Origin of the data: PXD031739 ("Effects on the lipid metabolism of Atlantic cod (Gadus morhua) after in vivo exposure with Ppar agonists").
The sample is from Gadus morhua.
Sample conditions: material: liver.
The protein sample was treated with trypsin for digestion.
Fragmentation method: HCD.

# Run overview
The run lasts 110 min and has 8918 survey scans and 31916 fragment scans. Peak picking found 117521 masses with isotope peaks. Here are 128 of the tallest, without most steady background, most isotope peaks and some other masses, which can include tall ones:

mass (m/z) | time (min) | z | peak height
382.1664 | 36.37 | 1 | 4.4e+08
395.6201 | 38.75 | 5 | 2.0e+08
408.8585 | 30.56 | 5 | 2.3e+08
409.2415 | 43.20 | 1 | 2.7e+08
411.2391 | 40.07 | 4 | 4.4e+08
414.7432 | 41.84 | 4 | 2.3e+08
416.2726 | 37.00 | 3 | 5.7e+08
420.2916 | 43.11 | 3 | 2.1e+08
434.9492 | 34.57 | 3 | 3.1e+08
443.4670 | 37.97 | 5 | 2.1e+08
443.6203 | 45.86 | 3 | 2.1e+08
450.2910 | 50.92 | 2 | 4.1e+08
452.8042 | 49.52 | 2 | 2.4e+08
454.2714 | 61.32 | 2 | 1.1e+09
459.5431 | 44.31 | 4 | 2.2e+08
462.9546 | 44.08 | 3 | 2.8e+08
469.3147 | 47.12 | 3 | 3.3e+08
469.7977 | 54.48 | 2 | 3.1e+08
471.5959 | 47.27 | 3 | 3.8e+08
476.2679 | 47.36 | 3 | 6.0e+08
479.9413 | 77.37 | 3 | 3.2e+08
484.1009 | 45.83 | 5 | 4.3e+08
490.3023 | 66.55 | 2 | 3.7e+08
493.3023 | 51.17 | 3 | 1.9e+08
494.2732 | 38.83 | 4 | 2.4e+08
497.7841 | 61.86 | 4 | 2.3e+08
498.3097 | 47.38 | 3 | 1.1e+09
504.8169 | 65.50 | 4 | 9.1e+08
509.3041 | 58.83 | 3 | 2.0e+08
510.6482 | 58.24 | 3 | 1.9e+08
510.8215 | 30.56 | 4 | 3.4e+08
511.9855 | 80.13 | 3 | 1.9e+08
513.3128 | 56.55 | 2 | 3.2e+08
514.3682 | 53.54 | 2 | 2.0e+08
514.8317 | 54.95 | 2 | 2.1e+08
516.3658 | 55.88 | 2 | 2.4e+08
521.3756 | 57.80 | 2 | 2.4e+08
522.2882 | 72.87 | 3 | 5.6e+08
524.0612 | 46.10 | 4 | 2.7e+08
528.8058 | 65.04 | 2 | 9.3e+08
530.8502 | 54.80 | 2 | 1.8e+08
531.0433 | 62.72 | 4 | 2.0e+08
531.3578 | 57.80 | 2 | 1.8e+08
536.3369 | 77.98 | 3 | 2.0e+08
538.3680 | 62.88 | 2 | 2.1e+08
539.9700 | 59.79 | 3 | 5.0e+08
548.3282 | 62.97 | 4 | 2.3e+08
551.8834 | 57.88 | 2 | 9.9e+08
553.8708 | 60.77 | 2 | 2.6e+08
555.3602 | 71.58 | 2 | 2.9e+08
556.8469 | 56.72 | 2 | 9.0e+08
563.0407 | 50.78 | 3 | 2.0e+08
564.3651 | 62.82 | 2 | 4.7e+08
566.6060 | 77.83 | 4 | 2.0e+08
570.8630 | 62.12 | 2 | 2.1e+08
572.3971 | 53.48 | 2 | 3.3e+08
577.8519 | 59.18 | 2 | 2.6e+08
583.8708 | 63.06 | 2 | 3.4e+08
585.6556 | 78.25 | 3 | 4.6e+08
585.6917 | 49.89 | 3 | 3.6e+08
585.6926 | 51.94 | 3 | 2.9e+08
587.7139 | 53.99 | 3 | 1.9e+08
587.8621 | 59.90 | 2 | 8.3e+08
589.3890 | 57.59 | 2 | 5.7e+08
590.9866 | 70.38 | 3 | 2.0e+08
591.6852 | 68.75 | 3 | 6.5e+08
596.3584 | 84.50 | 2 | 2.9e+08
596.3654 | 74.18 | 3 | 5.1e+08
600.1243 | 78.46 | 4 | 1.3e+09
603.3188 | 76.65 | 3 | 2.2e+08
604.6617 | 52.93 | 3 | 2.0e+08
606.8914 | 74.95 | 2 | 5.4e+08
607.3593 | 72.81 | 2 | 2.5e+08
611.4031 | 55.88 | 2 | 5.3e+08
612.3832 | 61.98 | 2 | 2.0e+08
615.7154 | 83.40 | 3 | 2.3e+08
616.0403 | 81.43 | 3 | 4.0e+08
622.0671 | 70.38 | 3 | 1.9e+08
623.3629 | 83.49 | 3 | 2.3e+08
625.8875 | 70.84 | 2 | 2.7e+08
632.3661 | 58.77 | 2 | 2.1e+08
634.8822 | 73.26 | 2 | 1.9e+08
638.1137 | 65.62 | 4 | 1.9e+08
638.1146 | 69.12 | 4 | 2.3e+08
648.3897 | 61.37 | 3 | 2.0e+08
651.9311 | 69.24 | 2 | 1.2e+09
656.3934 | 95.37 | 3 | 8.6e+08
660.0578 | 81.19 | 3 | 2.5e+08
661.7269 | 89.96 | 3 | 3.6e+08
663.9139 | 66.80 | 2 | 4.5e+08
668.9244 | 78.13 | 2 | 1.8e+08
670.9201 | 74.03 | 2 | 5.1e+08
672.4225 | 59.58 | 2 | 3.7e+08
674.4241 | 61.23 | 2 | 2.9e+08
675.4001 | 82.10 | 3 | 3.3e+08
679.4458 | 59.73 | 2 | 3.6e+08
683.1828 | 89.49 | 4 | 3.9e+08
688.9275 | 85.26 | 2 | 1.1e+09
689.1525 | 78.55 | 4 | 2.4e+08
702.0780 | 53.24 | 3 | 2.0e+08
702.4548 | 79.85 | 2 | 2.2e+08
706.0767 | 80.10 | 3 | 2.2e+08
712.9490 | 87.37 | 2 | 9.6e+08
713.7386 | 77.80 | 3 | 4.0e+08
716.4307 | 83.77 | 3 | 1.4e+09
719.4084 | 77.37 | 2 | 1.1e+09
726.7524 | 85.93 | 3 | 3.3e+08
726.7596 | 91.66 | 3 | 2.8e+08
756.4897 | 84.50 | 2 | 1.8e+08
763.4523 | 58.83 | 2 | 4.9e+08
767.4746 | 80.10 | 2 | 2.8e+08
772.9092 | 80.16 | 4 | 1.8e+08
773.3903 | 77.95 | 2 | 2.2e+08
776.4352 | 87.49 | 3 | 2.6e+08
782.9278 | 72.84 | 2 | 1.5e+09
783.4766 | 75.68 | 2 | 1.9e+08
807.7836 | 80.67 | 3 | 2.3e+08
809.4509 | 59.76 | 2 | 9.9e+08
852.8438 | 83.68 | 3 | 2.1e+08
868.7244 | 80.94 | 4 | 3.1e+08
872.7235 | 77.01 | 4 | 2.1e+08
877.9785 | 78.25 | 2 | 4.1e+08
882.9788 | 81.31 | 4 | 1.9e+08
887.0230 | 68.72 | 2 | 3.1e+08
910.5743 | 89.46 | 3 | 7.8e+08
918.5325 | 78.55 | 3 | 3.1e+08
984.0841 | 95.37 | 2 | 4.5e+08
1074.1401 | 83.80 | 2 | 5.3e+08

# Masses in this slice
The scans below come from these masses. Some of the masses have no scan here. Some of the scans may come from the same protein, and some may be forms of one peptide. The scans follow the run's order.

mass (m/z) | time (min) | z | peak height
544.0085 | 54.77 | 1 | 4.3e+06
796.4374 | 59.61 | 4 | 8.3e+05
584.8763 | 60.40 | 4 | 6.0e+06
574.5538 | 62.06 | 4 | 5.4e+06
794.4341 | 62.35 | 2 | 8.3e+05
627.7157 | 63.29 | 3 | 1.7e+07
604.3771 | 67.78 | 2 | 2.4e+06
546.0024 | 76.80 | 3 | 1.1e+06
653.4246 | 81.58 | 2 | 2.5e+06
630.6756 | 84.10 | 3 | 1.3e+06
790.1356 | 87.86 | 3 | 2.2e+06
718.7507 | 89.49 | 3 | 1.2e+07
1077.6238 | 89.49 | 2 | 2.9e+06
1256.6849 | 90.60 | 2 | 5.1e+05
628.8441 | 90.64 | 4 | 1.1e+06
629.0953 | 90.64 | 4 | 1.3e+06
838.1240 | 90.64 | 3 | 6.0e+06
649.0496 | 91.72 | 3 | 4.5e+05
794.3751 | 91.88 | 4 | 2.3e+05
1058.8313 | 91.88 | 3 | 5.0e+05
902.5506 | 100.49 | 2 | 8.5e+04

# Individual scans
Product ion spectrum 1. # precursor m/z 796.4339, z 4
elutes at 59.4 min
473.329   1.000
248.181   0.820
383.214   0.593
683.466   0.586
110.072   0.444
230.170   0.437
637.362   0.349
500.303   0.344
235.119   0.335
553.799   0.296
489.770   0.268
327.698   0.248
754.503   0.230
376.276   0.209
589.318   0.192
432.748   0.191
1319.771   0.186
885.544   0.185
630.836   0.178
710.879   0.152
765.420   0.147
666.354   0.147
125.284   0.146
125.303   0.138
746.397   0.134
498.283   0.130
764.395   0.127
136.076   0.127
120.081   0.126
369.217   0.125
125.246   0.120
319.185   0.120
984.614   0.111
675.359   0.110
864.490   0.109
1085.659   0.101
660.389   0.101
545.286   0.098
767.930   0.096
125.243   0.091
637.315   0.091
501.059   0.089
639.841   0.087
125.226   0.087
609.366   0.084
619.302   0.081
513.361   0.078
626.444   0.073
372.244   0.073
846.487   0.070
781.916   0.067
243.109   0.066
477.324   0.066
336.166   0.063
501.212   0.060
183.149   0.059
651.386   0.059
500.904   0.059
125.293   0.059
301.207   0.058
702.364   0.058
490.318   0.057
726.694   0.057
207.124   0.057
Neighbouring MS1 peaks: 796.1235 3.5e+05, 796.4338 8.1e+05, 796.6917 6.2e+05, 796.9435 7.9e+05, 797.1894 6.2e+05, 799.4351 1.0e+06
Ion assignments:
376.276  y1 +K(+229.16)
473.329  y2 +P
683.466  y4 +PL
754.503  y5 +A
885.544  y6 +M
984.614  y7 +V
1085.659  y8 +T
1319.771  y10 +PH
660.389  y10++
846.487  y14++
301.207  b1 +(+229.16)-A
372.244  b2 +A
500.303  b3 +Q
637.362  b4 +H
319.185  b4++
765.420  b5 +Q
383.214  b5++
864.490  b6 +V
432.748  b6++
489.770  b7++ +N
553.799  b8++ +Q
589.318  b9++ +A
639.841  b10++ +T
675.359  b11++ +A
710.879  b12++ +A
746.397  b13++ +A
781.916  b14++ +A
651.386  y10-H2O++
545.286  b8-NH3++
630.836  b10-H2O++
666.354  b11-H2O++
702.364  b12-NH3++
609.366  a4
207.124  internal-PH-CO
235.119  internal-PH
243.109  internal-NQ
336.166  internal-PHT
637.315  internal-PHTVMA
110.072  imm H
230.170  tag ion
Candidate peptides:
- (+229.16)-AAQHQVNQATAAAAMGIPHTVMAPLPK(+229.16): fairly confident, 90%
Source protein: Muscleblind-like splicing regulator 1 (mbnl1, A0A8C5BRW7)

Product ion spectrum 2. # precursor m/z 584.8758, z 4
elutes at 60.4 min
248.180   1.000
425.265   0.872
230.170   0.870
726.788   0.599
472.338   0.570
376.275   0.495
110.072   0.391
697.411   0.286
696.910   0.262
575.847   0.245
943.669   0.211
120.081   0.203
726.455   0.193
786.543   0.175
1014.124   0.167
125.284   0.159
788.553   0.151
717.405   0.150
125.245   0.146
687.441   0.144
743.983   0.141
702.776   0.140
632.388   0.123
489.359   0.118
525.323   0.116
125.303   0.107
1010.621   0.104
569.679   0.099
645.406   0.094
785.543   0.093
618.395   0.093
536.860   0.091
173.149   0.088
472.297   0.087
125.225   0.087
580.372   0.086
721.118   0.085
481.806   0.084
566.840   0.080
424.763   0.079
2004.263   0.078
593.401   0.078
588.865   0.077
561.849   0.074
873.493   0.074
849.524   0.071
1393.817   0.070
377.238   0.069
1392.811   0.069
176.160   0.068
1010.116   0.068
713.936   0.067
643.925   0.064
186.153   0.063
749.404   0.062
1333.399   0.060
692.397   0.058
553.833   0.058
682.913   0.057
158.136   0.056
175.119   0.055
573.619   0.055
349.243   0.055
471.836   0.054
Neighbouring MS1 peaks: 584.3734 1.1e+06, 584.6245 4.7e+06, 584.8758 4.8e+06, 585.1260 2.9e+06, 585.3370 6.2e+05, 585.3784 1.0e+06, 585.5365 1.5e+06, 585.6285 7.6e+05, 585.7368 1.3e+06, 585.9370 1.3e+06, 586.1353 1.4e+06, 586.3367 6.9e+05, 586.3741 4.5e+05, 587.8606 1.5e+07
Ion assignments:
376.275  y1 +K(+229.16)
943.669  y4 +PLK(+229.16)
472.338  y4++
536.860  y5++ +E
593.401  y6++ +L
643.925  y7++ +T
687.441  y8++ +S
743.983  y9++ +I
377.238  b1 +(+229.16)-F
849.524  b3 +K(+229.16)D
425.265  b3++
481.806  b4++ +I
525.323  b5++ +S
575.847  b6++ +T
632.388  b7++ +L
1392.811  b8 +E
696.910  b8++
566.840  b6-H2O++
349.243  a1
580.372  precursor-NH3++++
120.081  imm F
230.170  tag ion
697.411  b8++ isotope
1393.817  b8 isotope
Candidate peptides:
- (+229.16)-FK(+229.16)DISTLEPLK(+229.16)K(+229.16) via the M+1 peak: confident, 98%
Source protein: Acidic leucine-rich nuclear phosphoprotein 32 family member (LOC115529167, A0A8C4Z0E3)

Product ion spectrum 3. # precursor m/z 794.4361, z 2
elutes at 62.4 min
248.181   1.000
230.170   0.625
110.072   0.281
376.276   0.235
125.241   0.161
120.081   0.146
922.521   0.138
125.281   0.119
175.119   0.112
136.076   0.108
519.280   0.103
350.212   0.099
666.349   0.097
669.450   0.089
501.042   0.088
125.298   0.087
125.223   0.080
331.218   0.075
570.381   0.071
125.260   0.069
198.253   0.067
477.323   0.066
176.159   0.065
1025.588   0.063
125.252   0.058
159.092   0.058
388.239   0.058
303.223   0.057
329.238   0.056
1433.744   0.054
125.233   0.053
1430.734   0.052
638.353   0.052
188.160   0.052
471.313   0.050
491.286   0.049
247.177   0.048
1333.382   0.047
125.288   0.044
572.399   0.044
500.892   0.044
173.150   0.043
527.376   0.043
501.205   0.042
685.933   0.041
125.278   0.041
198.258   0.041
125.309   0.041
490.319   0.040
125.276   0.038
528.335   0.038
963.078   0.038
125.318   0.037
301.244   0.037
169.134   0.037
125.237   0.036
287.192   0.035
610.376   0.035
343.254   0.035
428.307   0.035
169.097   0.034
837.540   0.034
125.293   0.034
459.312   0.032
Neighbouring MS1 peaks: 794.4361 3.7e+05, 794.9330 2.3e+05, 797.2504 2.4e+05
Ion assignments:
376.276  y1 +K(+229.16)
477.323  y2 +T
922.521  y6
331.218  b1 +(+229.16)-T
388.239  b2 +G
519.280  b3 +M
666.349  b4 +F
459.312  y2-H2O
303.223  a1
491.286  a3
638.353  a4
120.081  imm F
230.170  tag ion
Candidate peptides:
- (+229.16)-TGMFPSNFTK(+229.16): confident, 99%
Source protein: SH3 domain-containing protein (sh3kbp1, A0A8C4ZXG0)

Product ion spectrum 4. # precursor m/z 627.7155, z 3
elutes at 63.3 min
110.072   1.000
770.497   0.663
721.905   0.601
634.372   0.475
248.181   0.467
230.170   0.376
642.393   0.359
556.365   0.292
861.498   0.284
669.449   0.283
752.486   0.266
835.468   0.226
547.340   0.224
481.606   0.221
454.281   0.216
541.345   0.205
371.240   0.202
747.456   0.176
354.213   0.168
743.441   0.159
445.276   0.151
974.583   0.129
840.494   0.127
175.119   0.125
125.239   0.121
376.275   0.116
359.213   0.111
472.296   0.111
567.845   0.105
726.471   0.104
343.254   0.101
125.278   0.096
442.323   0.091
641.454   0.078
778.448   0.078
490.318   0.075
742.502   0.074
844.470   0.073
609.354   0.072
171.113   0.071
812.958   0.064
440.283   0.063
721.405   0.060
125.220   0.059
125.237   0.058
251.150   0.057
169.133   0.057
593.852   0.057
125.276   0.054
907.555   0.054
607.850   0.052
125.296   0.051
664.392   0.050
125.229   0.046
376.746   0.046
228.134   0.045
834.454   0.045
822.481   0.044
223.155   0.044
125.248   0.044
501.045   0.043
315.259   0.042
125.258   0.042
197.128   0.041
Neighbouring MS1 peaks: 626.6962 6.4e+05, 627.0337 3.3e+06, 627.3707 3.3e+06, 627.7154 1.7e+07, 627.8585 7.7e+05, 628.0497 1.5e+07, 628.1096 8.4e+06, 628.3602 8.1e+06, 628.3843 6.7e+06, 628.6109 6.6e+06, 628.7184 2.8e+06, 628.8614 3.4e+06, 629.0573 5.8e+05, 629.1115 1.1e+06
Ion assignments:
376.275  y1 +K(+229.16)
490.318  y2 +N
547.340  y3 +G
634.372  y4 +S
747.456  y5 +L
861.498  y6 +N
974.583  y7 +L
343.254  b1 +(+229.16)-L
442.323  b2 +V
556.365  b3 +N
669.449  b4 +L
770.497  b5 +T
907.555  b6 +H
454.281  b6++
567.845  b8++ +LN
844.470  y6-NH3
752.486  b5-H2O
445.276  b6-H2O++
315.259  a1
641.454  a4
742.502  a5
223.155  internal-HL-CO
228.134  internal-NL
251.150  internal-HL
110.072  imm H
230.170  tag ion
Candidate peptides:
- (+229.16)-LVNLTHLNLSGNK(+229.16): confident, 99%
Source protein: Acidic leucine-rich nuclear phosphoprotein 32 family member (LOC115529167, A0A8C4Z0E3)

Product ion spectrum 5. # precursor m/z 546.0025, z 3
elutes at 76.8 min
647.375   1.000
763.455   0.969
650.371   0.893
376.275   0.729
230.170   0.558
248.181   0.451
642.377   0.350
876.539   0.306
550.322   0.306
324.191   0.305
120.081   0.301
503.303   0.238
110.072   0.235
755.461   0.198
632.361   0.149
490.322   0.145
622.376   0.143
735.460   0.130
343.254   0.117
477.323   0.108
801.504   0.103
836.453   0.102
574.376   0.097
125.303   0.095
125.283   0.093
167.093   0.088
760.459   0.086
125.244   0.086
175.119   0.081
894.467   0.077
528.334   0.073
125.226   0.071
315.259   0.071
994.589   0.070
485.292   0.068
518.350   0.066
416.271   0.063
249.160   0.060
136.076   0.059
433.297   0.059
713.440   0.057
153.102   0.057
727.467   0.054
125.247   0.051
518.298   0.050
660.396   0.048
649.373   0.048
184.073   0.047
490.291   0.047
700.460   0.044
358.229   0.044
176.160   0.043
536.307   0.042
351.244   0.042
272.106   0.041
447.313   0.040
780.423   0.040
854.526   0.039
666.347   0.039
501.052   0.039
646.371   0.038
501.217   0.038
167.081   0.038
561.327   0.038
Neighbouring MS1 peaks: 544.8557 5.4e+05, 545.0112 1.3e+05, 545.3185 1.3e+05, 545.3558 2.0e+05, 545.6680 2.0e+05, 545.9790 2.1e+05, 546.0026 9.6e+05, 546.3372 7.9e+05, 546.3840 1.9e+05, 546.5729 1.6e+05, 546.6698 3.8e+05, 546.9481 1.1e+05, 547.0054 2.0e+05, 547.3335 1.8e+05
Ion assignments:
376.275  y1 +K(+229.16)
477.323  y2 +T
574.376  y3 +P
647.375  y9++
343.254  b1 +(+229.16)-L
666.347  b3 +YC(+57.02)
836.453  b5 +IG
315.259  a1
136.076  imm Y
230.170  tag ion
Candidate peptides:
- (+229.16)-LYC(+57.02)IGLIPTK(+229.16): tentative, 45%
Source protein: U3 small nucleolar ribonucleoprotein protein IMP3 (imp3, A0A8C4ZQ14), if the peptide is right

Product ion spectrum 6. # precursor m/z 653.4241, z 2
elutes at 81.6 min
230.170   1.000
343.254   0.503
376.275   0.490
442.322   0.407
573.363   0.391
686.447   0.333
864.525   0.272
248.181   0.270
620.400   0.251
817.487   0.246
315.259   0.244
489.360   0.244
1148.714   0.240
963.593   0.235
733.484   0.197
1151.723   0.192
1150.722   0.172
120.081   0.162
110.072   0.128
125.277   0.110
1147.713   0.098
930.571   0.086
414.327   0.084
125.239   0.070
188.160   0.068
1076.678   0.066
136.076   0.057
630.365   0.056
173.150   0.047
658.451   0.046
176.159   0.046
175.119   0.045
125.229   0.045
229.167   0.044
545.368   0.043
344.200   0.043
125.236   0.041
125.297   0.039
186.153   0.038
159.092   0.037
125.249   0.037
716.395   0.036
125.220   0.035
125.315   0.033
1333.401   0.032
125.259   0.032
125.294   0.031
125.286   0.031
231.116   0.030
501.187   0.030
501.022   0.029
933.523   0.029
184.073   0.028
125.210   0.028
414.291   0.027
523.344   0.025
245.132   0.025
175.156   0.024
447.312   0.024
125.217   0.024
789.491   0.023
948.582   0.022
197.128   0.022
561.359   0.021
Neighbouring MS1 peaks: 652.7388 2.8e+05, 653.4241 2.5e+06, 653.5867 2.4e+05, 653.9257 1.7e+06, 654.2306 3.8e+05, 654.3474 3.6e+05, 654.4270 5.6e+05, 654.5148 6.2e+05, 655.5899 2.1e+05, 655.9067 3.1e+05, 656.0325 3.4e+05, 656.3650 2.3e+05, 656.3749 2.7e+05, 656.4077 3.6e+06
Ion assignments:
376.275  y1 +K(+229.16)
489.360  y2 +L
620.400  y3 +M
733.484  y4 +L
864.525  y5 +M
963.593  y6 +V
343.254  b1 +(+229.16)-L
442.322  b2 +V
573.363  b3 +M
686.447  b4 +L
817.487  b5 +M
930.571  b6 +L
315.259  a1
414.327  a2
545.368  a3
658.451  a4
789.491  a5
231.116  internal-VM
245.132  internal-ML
344.200  internal-VML
230.170  tag ion
Candidate peptides:
- (+229.16)-LVMLMLK(+229.16): confident, 99%
Source protein: Annexin (anxa11a, A0A8C5A9G0)

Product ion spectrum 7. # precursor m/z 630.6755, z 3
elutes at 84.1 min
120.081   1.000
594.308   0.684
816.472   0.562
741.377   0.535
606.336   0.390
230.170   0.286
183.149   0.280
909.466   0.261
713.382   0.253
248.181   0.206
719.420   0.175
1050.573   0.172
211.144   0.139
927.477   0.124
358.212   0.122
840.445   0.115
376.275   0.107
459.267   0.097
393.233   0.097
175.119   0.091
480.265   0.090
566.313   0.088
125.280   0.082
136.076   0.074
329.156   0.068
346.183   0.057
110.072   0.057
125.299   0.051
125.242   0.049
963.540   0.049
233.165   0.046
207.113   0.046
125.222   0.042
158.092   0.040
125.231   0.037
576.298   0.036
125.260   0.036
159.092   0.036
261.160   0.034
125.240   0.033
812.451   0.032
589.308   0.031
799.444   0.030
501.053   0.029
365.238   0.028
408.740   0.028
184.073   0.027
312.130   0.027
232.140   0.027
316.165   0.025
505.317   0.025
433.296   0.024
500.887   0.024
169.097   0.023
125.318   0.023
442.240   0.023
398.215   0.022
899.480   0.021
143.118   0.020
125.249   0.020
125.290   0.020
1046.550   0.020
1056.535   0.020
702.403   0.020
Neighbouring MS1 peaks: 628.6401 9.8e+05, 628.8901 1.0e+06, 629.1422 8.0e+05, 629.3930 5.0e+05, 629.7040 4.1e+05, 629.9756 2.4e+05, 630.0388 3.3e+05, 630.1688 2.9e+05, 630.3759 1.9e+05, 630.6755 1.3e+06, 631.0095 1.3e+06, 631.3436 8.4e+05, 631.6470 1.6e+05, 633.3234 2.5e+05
Ion assignments:
175.119  y1 +R
232.140  y2 +G
346.183  y3 +N
459.267  y4 +L
606.336  y5 +F
719.420  y6 +I
816.472  y7 +P
408.740  y7++
963.540  y8 +F
1050.573  y9 +S
393.233  b1 +(+229.16)-Y
480.265  b2 +S
594.308  b3 +N
741.377  b4 +F
840.445  b5 +V
927.477  b6 +S
158.092  y1-NH3
329.156  y3-NH3
442.240  y4-NH3
589.308  y5-NH3
799.444  y7-NH3
576.298  b3-H2O
909.466  b6-H2O
1056.535  b7-H2O
365.238  a1
566.313  a3
713.382  a4
812.451  a5
899.480  a6
183.149  internal-PI-CO
211.144  internal-PI
233.165  internal-IF-CO
261.160  internal-IF
358.212  internal-FPI
120.081  imm F
136.076  imm Y
230.170  tag ion
Candidate peptides:
- (+229.16)-YSNFVSFPIFLNGR: confident, 99%
Source protein: TNF receptor associated protein 1 (TRAP1, A0A8C5BVH2)

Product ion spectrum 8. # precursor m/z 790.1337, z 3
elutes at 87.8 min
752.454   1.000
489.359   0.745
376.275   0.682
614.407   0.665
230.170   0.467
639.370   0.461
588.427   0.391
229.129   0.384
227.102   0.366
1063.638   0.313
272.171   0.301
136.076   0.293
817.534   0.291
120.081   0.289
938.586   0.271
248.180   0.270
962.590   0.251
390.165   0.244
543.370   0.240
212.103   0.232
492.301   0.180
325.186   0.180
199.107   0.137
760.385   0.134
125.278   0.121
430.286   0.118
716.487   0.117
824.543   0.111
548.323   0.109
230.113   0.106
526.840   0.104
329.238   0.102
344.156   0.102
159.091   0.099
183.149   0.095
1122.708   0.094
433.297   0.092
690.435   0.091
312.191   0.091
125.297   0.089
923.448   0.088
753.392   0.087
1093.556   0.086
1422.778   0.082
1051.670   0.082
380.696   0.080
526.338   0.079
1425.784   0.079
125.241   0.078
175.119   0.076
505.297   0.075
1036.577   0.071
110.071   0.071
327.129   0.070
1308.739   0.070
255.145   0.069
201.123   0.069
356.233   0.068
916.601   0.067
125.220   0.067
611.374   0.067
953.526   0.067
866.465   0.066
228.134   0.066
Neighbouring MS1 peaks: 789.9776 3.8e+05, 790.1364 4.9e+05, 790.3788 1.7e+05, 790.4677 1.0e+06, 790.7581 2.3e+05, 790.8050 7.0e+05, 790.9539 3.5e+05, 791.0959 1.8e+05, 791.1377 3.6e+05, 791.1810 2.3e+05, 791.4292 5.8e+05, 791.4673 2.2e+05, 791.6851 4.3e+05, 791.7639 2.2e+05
Ion assignments:
376.275  y1 +K(+229.16)
489.359  y2 +I
588.427  y3 +V
716.487  y4 +Q
817.534  y5 +T
916.601  y6 +V
329.238  b1 +(+229.16)-V
492.301  b2 +Y
639.370  b3 +F
752.454  b4 +L
962.590  b6 +PI
1063.638  b7 +T
611.374  a3
199.107  internal-TP
201.123  internal-VT
212.103  internal-TQ-H2O
227.102  internal-PE
228.134  internal-QV
230.113  internal-TQ
312.191  internal-PIT
390.165  internal-PEY
120.081  imm F
136.076  imm Y
230.170  tag ion
Candidate peptides:
- (+229.16)-VYFLPITPEYVTQVIK(+229.16): confident, 99%
Source protein: Multifunctional protein CAD (CAD, A0A8C5CET6)

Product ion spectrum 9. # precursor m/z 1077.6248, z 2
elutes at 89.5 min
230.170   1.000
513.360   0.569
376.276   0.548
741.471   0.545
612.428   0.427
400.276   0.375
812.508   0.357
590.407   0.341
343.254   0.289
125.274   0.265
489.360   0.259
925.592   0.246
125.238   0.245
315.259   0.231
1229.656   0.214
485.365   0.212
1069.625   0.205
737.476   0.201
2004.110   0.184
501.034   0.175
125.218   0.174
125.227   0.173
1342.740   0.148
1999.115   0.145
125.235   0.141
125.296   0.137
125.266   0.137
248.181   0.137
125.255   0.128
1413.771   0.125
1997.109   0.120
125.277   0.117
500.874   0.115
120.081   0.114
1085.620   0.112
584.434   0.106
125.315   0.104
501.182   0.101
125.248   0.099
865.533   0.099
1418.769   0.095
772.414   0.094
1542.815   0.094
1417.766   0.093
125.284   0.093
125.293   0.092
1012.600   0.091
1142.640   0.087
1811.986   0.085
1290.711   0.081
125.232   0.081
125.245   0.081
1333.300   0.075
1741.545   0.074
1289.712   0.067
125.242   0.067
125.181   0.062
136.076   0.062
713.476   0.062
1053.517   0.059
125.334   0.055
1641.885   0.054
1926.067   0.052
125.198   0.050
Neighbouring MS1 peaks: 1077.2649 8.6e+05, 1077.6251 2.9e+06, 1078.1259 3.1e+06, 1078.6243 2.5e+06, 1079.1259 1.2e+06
Ion assignments:
376.276  y1 +K(+229.16)
489.360  y2 +L
590.407  y3 +T
737.476  y4 +F
865.533  y5 +Q
1012.600  y6 +F
1069.625  y7 +G
1229.656  y8 +C(+57.02)
1342.740  y9 +L
1413.771  y10 +A
1542.815  y11 +E
1641.885  y12 +V
1811.986  y14 +GL
343.254  b1 +(+229.16)-I
400.276  b2 +G
513.360  b3 +L
612.428  b4 +V
741.471  b5 +E
812.508  b6 +A
925.592  b7 +L
1085.620  b8 +C(+57.02)
1142.640  b9 +G
1289.712  b10 +F
1417.766  b11 +Q
315.259  a1
485.365  a3
584.434  a4
713.476  a5
120.081  imm F
230.170  tag ion
1290.711  b10 isotope
1418.769  b11 isotope
Candidate peptides:
- (+229.16)-IGLVEALC(+57.02)GFQFTLK(+229.16): confident, 99%
Source protein: DnaJ heat shock protein family (Hsp40) member A2 (DNAJA2, A0A8C4ZCI6)

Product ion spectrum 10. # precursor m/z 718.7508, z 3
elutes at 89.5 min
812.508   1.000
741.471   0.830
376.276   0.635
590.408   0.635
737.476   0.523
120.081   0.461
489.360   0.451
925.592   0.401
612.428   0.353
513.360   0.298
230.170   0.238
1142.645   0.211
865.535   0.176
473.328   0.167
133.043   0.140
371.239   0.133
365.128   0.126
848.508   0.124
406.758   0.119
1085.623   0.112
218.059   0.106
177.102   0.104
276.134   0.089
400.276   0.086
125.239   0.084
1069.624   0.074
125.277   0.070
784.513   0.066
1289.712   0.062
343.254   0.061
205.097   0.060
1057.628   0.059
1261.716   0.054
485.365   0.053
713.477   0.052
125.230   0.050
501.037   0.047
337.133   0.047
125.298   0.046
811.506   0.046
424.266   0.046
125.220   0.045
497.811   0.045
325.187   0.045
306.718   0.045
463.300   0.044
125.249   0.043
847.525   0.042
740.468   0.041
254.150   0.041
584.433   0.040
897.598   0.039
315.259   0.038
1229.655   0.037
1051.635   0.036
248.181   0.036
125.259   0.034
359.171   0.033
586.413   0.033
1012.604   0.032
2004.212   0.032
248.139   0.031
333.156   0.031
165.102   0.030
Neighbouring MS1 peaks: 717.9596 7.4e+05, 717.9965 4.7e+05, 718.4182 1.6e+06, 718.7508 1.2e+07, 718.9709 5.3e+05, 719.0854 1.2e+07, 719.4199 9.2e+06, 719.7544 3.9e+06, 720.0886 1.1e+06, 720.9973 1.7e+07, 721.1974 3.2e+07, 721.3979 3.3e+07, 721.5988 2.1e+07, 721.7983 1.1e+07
Same neutral mass as scan 9, in a different charge state and at about the same time. Recurring here: that scan's y1, y2, y3, y4, y5, y6, y7 and y8.
Ion assignments:
376.276  y1 +K(+229.16)
489.360  y2 +L
590.408  y3 +T
737.476  y4 +F
865.535  y5 +Q
1012.604  y6 +F
1069.624  y7 +G
1229.655  y8 +C(+57.02)
343.254  b1 +(+229.16)-I
400.276  b2 +G
513.360  b3 +L
612.428  b4 +V
741.471  b5 +E
812.508  b6 +A
925.592  b7 +L
1085.623  b8 +C(+57.02)
1142.645  b9 +G
1289.712  b10 +F
847.525  y5-H2O
848.508  y5-NH3
424.266  y5-H2O++
315.259  a1
485.365  a3
584.433  a4
713.477  a5
784.513  a6
897.598  a7
1057.628  a8
1261.716  a10
177.102  internal-GF-CO
205.097  internal-GF
218.059  internal-C(+57.02)G
248.139  internal-FQ-CO
276.134  internal-FQ
333.156  internal-GFQ
365.128  internal-C(+57.02)GF
120.081  imm F
133.043  imm C(cam)
230.170  tag ion
Candidate peptides:
- (+229.16)-IGLVEALC(+57.02)GFQFTLK(+229.16): confident, 99%
Source protein: DnaJ heat shock protein family (Hsp40) member A2 (DNAJA2, A0A8C4ZCI6)

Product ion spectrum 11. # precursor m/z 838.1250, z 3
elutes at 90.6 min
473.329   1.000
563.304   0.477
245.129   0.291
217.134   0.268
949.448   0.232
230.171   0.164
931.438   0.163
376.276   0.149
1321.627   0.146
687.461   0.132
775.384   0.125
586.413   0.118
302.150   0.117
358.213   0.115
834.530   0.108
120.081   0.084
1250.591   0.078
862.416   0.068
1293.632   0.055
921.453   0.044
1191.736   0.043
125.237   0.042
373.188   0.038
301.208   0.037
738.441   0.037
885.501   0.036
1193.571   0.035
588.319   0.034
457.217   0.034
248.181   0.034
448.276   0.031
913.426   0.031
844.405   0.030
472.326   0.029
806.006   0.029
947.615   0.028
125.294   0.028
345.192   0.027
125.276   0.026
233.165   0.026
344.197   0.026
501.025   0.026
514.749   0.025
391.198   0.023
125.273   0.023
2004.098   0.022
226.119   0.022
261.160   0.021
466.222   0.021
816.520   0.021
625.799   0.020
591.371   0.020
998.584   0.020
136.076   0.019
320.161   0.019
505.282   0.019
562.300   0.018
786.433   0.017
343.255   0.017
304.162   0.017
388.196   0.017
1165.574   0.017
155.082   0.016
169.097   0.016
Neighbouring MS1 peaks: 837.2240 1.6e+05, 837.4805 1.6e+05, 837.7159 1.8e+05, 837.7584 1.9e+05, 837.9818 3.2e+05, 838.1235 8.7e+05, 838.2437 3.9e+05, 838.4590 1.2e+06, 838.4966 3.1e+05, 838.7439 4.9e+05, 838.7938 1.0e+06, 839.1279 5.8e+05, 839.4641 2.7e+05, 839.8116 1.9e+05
Ion assignments:
376.276  y1 +K(+229.16)
473.329  y2 +P
586.413  y3 +L
687.461  y4 +T
834.530  y5 +F
947.615  y6 +L
1191.736  y8 +PF
301.208  b1 +(+229.16)-A
448.276  b2 +F
563.304  b3 +D
775.384  b5 +PD
862.416  b6 +S
949.448  b7 +S
1193.571  b9 +PF
1250.591  b10 +G
1321.627  b11 +A
816.520  y5-H2O
844.405  b6-H2O
931.438  b7-H2O
921.453  a7
1165.574  a9
1293.632  a11
169.097  internal-AP
217.134  internal-PF-CO
226.119  internal-GAP
233.165  internal-FL-CO
245.129  internal-PF
261.160  internal-FL
302.150  internal-PFG
358.213  internal-PFL
373.188  internal-PFGA
505.282  internal-PFLF
120.081  imm F
230.171  tag ion
Candidate peptides:
- (+229.16)-AFDPDSSPFGAPFLFTLPK(+229.16): confident, 99%
Source protein: Desmocollin-2-like (LOC115549004, A0A8C5F7T8)

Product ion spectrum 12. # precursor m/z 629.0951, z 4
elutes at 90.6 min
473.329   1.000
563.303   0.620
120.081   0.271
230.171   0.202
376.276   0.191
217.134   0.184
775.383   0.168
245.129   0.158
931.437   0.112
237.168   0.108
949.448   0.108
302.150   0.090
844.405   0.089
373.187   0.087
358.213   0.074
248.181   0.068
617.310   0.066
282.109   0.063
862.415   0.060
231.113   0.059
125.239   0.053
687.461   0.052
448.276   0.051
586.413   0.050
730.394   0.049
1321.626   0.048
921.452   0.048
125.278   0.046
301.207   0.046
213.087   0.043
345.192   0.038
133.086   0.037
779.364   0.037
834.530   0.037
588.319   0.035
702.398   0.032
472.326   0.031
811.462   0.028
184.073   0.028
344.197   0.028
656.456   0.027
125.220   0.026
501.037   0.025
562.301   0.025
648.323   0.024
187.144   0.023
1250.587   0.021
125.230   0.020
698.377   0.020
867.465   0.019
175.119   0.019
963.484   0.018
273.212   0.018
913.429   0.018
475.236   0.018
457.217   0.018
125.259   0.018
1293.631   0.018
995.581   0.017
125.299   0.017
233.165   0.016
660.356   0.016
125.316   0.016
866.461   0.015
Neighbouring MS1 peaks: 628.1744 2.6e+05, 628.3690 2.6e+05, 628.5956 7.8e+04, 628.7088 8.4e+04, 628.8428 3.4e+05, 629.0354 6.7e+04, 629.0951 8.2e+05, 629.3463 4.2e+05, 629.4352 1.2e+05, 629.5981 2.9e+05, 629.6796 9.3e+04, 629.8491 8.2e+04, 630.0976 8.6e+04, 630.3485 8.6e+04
Ion assignments:
376.276  y1 +K(+229.16)
473.329  y2 +P
237.168  y2++
586.413  y3 +L
687.461  y4 +T
834.530  y5 +F
301.207  b1 +(+229.16)-A
448.276  b2 +F
563.303  b3 +D
660.356  b4 +P
775.383  b5 +D
862.415  b6 +S
949.448  b7 +S
1250.587  b10 +PFG
1321.626  b11 +A
844.405  b6-H2O
931.437  b7-H2O
273.212  a1
921.452  a7
1293.631  a11
213.087  internal-DP
217.134  internal-PF-CO
245.129  internal-PF
302.150  internal-PFG
358.213  internal-PFL
373.187  internal-PFGA
617.310  internal-PFGAPF
120.081  imm F
230.171  tag ion
Candidate peptides:
- (+229.16)-AFDPDSSPFGAPFLFTLPK(+229.16) via the M+1 peak: confident, 99%
Source protein: Desmocollin-2-like (LOC115549004, A0A8C5F7T8)

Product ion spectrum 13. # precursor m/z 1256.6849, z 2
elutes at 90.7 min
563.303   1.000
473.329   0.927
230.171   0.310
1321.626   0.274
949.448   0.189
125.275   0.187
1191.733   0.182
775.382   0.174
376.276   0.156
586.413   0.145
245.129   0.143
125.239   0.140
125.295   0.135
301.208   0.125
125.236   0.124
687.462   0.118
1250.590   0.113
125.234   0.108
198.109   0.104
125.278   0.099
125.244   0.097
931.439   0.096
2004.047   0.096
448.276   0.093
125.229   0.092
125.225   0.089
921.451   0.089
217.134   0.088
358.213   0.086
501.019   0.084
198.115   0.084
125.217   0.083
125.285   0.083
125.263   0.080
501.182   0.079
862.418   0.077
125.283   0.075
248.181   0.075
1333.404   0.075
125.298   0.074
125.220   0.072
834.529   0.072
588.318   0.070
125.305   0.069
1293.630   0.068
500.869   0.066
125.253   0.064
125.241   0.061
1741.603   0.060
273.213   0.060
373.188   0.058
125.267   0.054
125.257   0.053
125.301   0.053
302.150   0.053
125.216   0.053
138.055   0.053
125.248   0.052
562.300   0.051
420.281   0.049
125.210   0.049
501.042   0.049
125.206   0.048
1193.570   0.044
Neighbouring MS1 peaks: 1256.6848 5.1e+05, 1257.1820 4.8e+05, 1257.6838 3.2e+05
Same neutral mass as scan 11, at another charge and at about the same time. Shared peaks include that scan's b10, b11, y1, y2, y3, y4, y5 and y8.
Ion assignments:
376.276  y1 +K(+229.16)
473.329  y2 +P
586.413  y3 +L
687.462  y4 +T
834.529  y5 +F
1191.733  y8 +PFL
301.208  b1 +(+229.16)-A
448.276  b2 +F
563.303  b3 +D
775.382  b5 +PD
862.418  b6 +S
949.448  b7 +S
1193.570  b9 +PF
1250.590  b10 +G
1321.626  b11 +A
931.439  b7-H2O
273.213  a1
420.281  a2
921.451  a7
1293.630  a11
217.134  internal-PF-CO
245.129  internal-PF
302.150  internal-PFG
358.213  internal-PFL
373.188  internal-PFGA
230.171  tag ion
Candidate peptides:
- (+229.16)-AFDPDSSPFGAPFLFTLPK(+229.16): confident, 99%
Source protein: Desmocollin-2-like (LOC115549004, A0A8C5F7T8)

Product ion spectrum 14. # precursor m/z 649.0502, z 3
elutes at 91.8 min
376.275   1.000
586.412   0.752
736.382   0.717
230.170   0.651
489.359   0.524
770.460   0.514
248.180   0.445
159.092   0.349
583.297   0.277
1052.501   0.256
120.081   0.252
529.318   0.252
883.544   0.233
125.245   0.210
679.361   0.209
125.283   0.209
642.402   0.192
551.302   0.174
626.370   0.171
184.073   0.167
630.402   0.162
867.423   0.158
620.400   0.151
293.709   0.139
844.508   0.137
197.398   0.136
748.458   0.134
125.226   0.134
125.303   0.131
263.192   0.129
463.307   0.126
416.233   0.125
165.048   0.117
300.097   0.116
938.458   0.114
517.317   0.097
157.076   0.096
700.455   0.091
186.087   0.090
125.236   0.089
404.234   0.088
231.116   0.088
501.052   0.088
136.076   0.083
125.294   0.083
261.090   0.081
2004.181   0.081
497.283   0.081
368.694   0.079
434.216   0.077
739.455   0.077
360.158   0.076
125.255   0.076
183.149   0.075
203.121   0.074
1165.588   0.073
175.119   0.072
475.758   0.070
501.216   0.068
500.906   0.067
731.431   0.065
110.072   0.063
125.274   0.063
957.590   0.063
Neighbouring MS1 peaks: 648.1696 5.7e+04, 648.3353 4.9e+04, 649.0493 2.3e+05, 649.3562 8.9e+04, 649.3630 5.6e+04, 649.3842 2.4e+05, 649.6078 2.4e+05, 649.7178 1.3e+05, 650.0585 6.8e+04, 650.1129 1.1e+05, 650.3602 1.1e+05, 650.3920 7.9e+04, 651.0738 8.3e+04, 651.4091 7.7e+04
Ion assignments:
376.275  y1 +K(+229.16)
489.359  y2 +I
620.400  y3 +M
748.458  y4 +Q
416.233  b2 +(+229.16)-AD
529.318  b3 +L
642.402  b4 +L
770.460  b5 +Q
883.544  b6 +L
731.431  y4-NH3
159.092  imm W
230.170  tag ion
Candidate peptides:
- (+229.16)-ADLLQLWQQMIK(+229.16): confident, 99%
Source protein: SKI3 subunit of superkiller complex (SKIC3, A0A8C4ZMX9)
Probably co-isolated: (+229.16)-SSFQGMANLIVMELGSNPLK(+229.16) [z=4] - b2 404.234, b3 551.302, y3 586.412, b4 679.361, y4 700.455, b5 736.382, y6 844.508, b6 867.423, b7 938.458, y7 957.590, b8 1052.501, b9 1165.588

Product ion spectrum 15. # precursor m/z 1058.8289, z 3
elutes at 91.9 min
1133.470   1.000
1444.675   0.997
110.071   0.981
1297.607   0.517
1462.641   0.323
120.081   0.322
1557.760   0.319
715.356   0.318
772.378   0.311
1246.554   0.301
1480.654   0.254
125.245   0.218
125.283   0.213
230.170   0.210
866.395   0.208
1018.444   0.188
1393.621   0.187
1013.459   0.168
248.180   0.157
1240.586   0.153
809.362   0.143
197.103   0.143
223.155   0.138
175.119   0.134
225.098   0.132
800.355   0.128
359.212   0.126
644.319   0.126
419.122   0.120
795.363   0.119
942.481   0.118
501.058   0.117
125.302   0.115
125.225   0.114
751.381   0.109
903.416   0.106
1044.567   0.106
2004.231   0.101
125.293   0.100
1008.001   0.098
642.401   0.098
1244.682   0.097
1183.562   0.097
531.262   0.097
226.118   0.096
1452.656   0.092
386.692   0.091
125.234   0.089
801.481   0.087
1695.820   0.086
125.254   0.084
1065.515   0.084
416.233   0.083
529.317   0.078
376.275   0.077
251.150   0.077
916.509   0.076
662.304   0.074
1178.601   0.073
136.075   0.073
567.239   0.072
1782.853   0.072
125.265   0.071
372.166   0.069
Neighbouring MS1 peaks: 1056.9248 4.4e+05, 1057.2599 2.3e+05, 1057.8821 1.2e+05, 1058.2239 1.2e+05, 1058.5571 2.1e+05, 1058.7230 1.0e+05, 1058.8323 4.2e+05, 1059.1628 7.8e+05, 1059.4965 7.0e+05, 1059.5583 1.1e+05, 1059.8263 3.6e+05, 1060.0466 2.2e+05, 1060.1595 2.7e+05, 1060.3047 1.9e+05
Ion assignments:
175.119  y1 +R
531.262  y6
662.304  y7 +M
809.362  y8 +F
866.395  y9 +G
1013.459  y10 +F
1183.562  y12 +GL
1240.586  y13 +G
1297.607  y14 +G
1444.675  y15 +F
1557.760  y16 +I
359.212  b1 +(+229.16)-E
416.233  b2 +G
644.319  b6
715.356  b7 +A
772.378  b8 +G
903.416  b9 +M
1018.444  b10 +D
1133.470  b11 +D
1246.554  b12 +I
1393.621  b13 +F
1480.654  b14 +S
1462.641  b14-H2O
800.355  b15-H2O++
1452.656  a14
197.103  internal-SH-CO
223.155  internal-HI-CO
225.098  internal-SH
251.150  internal-HI
372.166  internal-FSH
419.122  internal-GMDD
110.071  imm H
120.081  imm F
230.170  tag ion
Candidate peptides:
- (+229.16)-EGGGGGAGMDDIFSHIFGGGLFGFMGGQGGR: confident, 99%
Source protein: DnaJ heat shock protein family (Hsp40) member A2 (DNAJA2, A0A8C4ZCI6)

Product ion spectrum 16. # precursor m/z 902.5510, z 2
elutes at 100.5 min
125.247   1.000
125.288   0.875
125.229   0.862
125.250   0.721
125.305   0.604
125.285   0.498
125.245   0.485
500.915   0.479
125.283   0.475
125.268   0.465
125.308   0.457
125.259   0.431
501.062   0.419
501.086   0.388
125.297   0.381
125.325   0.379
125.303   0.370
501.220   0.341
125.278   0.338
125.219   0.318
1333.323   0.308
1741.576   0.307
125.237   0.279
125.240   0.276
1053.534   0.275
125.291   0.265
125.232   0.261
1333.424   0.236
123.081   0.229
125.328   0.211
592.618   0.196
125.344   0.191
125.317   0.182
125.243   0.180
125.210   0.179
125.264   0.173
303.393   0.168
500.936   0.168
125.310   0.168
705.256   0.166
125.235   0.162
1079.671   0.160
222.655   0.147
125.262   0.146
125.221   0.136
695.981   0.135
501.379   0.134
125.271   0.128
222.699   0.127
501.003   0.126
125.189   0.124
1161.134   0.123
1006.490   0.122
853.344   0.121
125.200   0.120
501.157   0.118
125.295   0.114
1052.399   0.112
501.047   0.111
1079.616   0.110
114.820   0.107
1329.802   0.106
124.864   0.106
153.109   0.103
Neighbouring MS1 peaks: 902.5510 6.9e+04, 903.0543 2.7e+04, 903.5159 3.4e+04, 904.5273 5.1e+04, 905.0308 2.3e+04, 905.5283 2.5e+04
Ion assignments: no ion series assigned
Candidate peptides: no reliable match

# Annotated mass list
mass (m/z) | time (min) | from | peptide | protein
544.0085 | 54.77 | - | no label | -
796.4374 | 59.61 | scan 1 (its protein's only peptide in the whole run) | (+229.16)-AAQHQVNQATAAAAMGIPHTVMAPLPK(+229.16) | mbnl1 (rests on one peptide)
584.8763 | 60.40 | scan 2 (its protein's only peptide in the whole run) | (+229.16)-FK(+229.16)DISTLEPLK(+229.16)K(+229.16) via the M+1 peak | Acidic leucine-rich nuclear phosphoprotein 32 family member (A0A8C4Z0E3) (rests on one peptide)
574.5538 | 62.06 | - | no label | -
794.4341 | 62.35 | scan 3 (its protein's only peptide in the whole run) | (+229.16)-TGMFPSNFTK(+229.16) | sh3kbp1 (rests on one peptide)
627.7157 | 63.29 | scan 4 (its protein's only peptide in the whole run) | (+229.16)-LVNLTHLNLSGNK(+229.16) | Acidic leucine-rich nuclear phosphoprotein 32 family member (A0A8C4Z0E3) (rests on one peptide)
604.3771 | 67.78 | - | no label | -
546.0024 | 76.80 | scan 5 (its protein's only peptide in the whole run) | (+229.16)-LYC(+57.02)IGLIPTK(+229.16) (only a guess) | imp3, if the peptide is right (rests on one peptide)
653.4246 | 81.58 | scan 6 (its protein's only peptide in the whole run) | (+229.16)-LVMLMLK(+229.16) | anxa11a (rests on one peptide)
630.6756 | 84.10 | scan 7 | (+229.16)-YSNFVSFPIFLNGR | TRAP1
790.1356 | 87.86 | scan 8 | (+229.16)-VYFLPITPEYVTQVIK(+229.16) | CAD
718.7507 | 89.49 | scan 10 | (+229.16)-IGLVEALC(+57.02)GFQFTLK(+229.16) | DNAJA2
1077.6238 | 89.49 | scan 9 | (+229.16)-IGLVEALC(+57.02)GFQFTLK(+229.16) | DNAJA2
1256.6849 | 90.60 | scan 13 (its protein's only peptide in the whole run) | (+229.16)-AFDPDSSPFGAPFLFTLPK(+229.16) | Desmocollin-2-like (A0A8C5F7T8) (rests on one peptide)
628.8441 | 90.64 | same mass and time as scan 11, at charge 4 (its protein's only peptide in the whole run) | (+229.16)-AFDPDSSPFGAPFLFTLPK(+229.16) | Desmocollin-2-like (A0A8C5F7T8) (rests on one peptide)
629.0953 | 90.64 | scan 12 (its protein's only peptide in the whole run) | (+229.16)-AFDPDSSPFGAPFLFTLPK(+229.16) via the M+1 peak | Desmocollin-2-like (A0A8C5F7T8) (rests on one peptide)
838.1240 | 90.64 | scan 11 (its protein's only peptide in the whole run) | (+229.16)-AFDPDSSPFGAPFLFTLPK(+229.16) | Desmocollin-2-like (A0A8C5F7T8) (rests on one peptide)
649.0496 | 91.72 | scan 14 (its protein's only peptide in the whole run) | (+229.16)-ADLLQLWQQMIK(+229.16) | SKIC3 (rests on one peptide)
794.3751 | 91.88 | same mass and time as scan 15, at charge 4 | (+229.16)-EGGGGGAGMDDIFSHIFGGGLFGFMGGQGGR | DNAJA2
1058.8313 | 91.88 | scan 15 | (+229.16)-EGGGGGAGMDDIFSHIFGGGLFGFMGGQGGR | DNAJA2
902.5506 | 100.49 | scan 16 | no label | -

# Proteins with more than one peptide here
- Scans 2 and 4: 2 peptides of Acidic leucine-rich nuclear phosphoprotein 32 family member (LOC115529167, A0A8C4Z0E3). These scans cover residues 87-111 of its 253 residues.
- Scans 9, 10 and 15: 2 peptides of DnaJ heat shock protein family (Hsp40) member A2 (DNAJA2, A0A8C4ZCI6). These scans cover residues 93-123 and 292-306 of its 430 residues.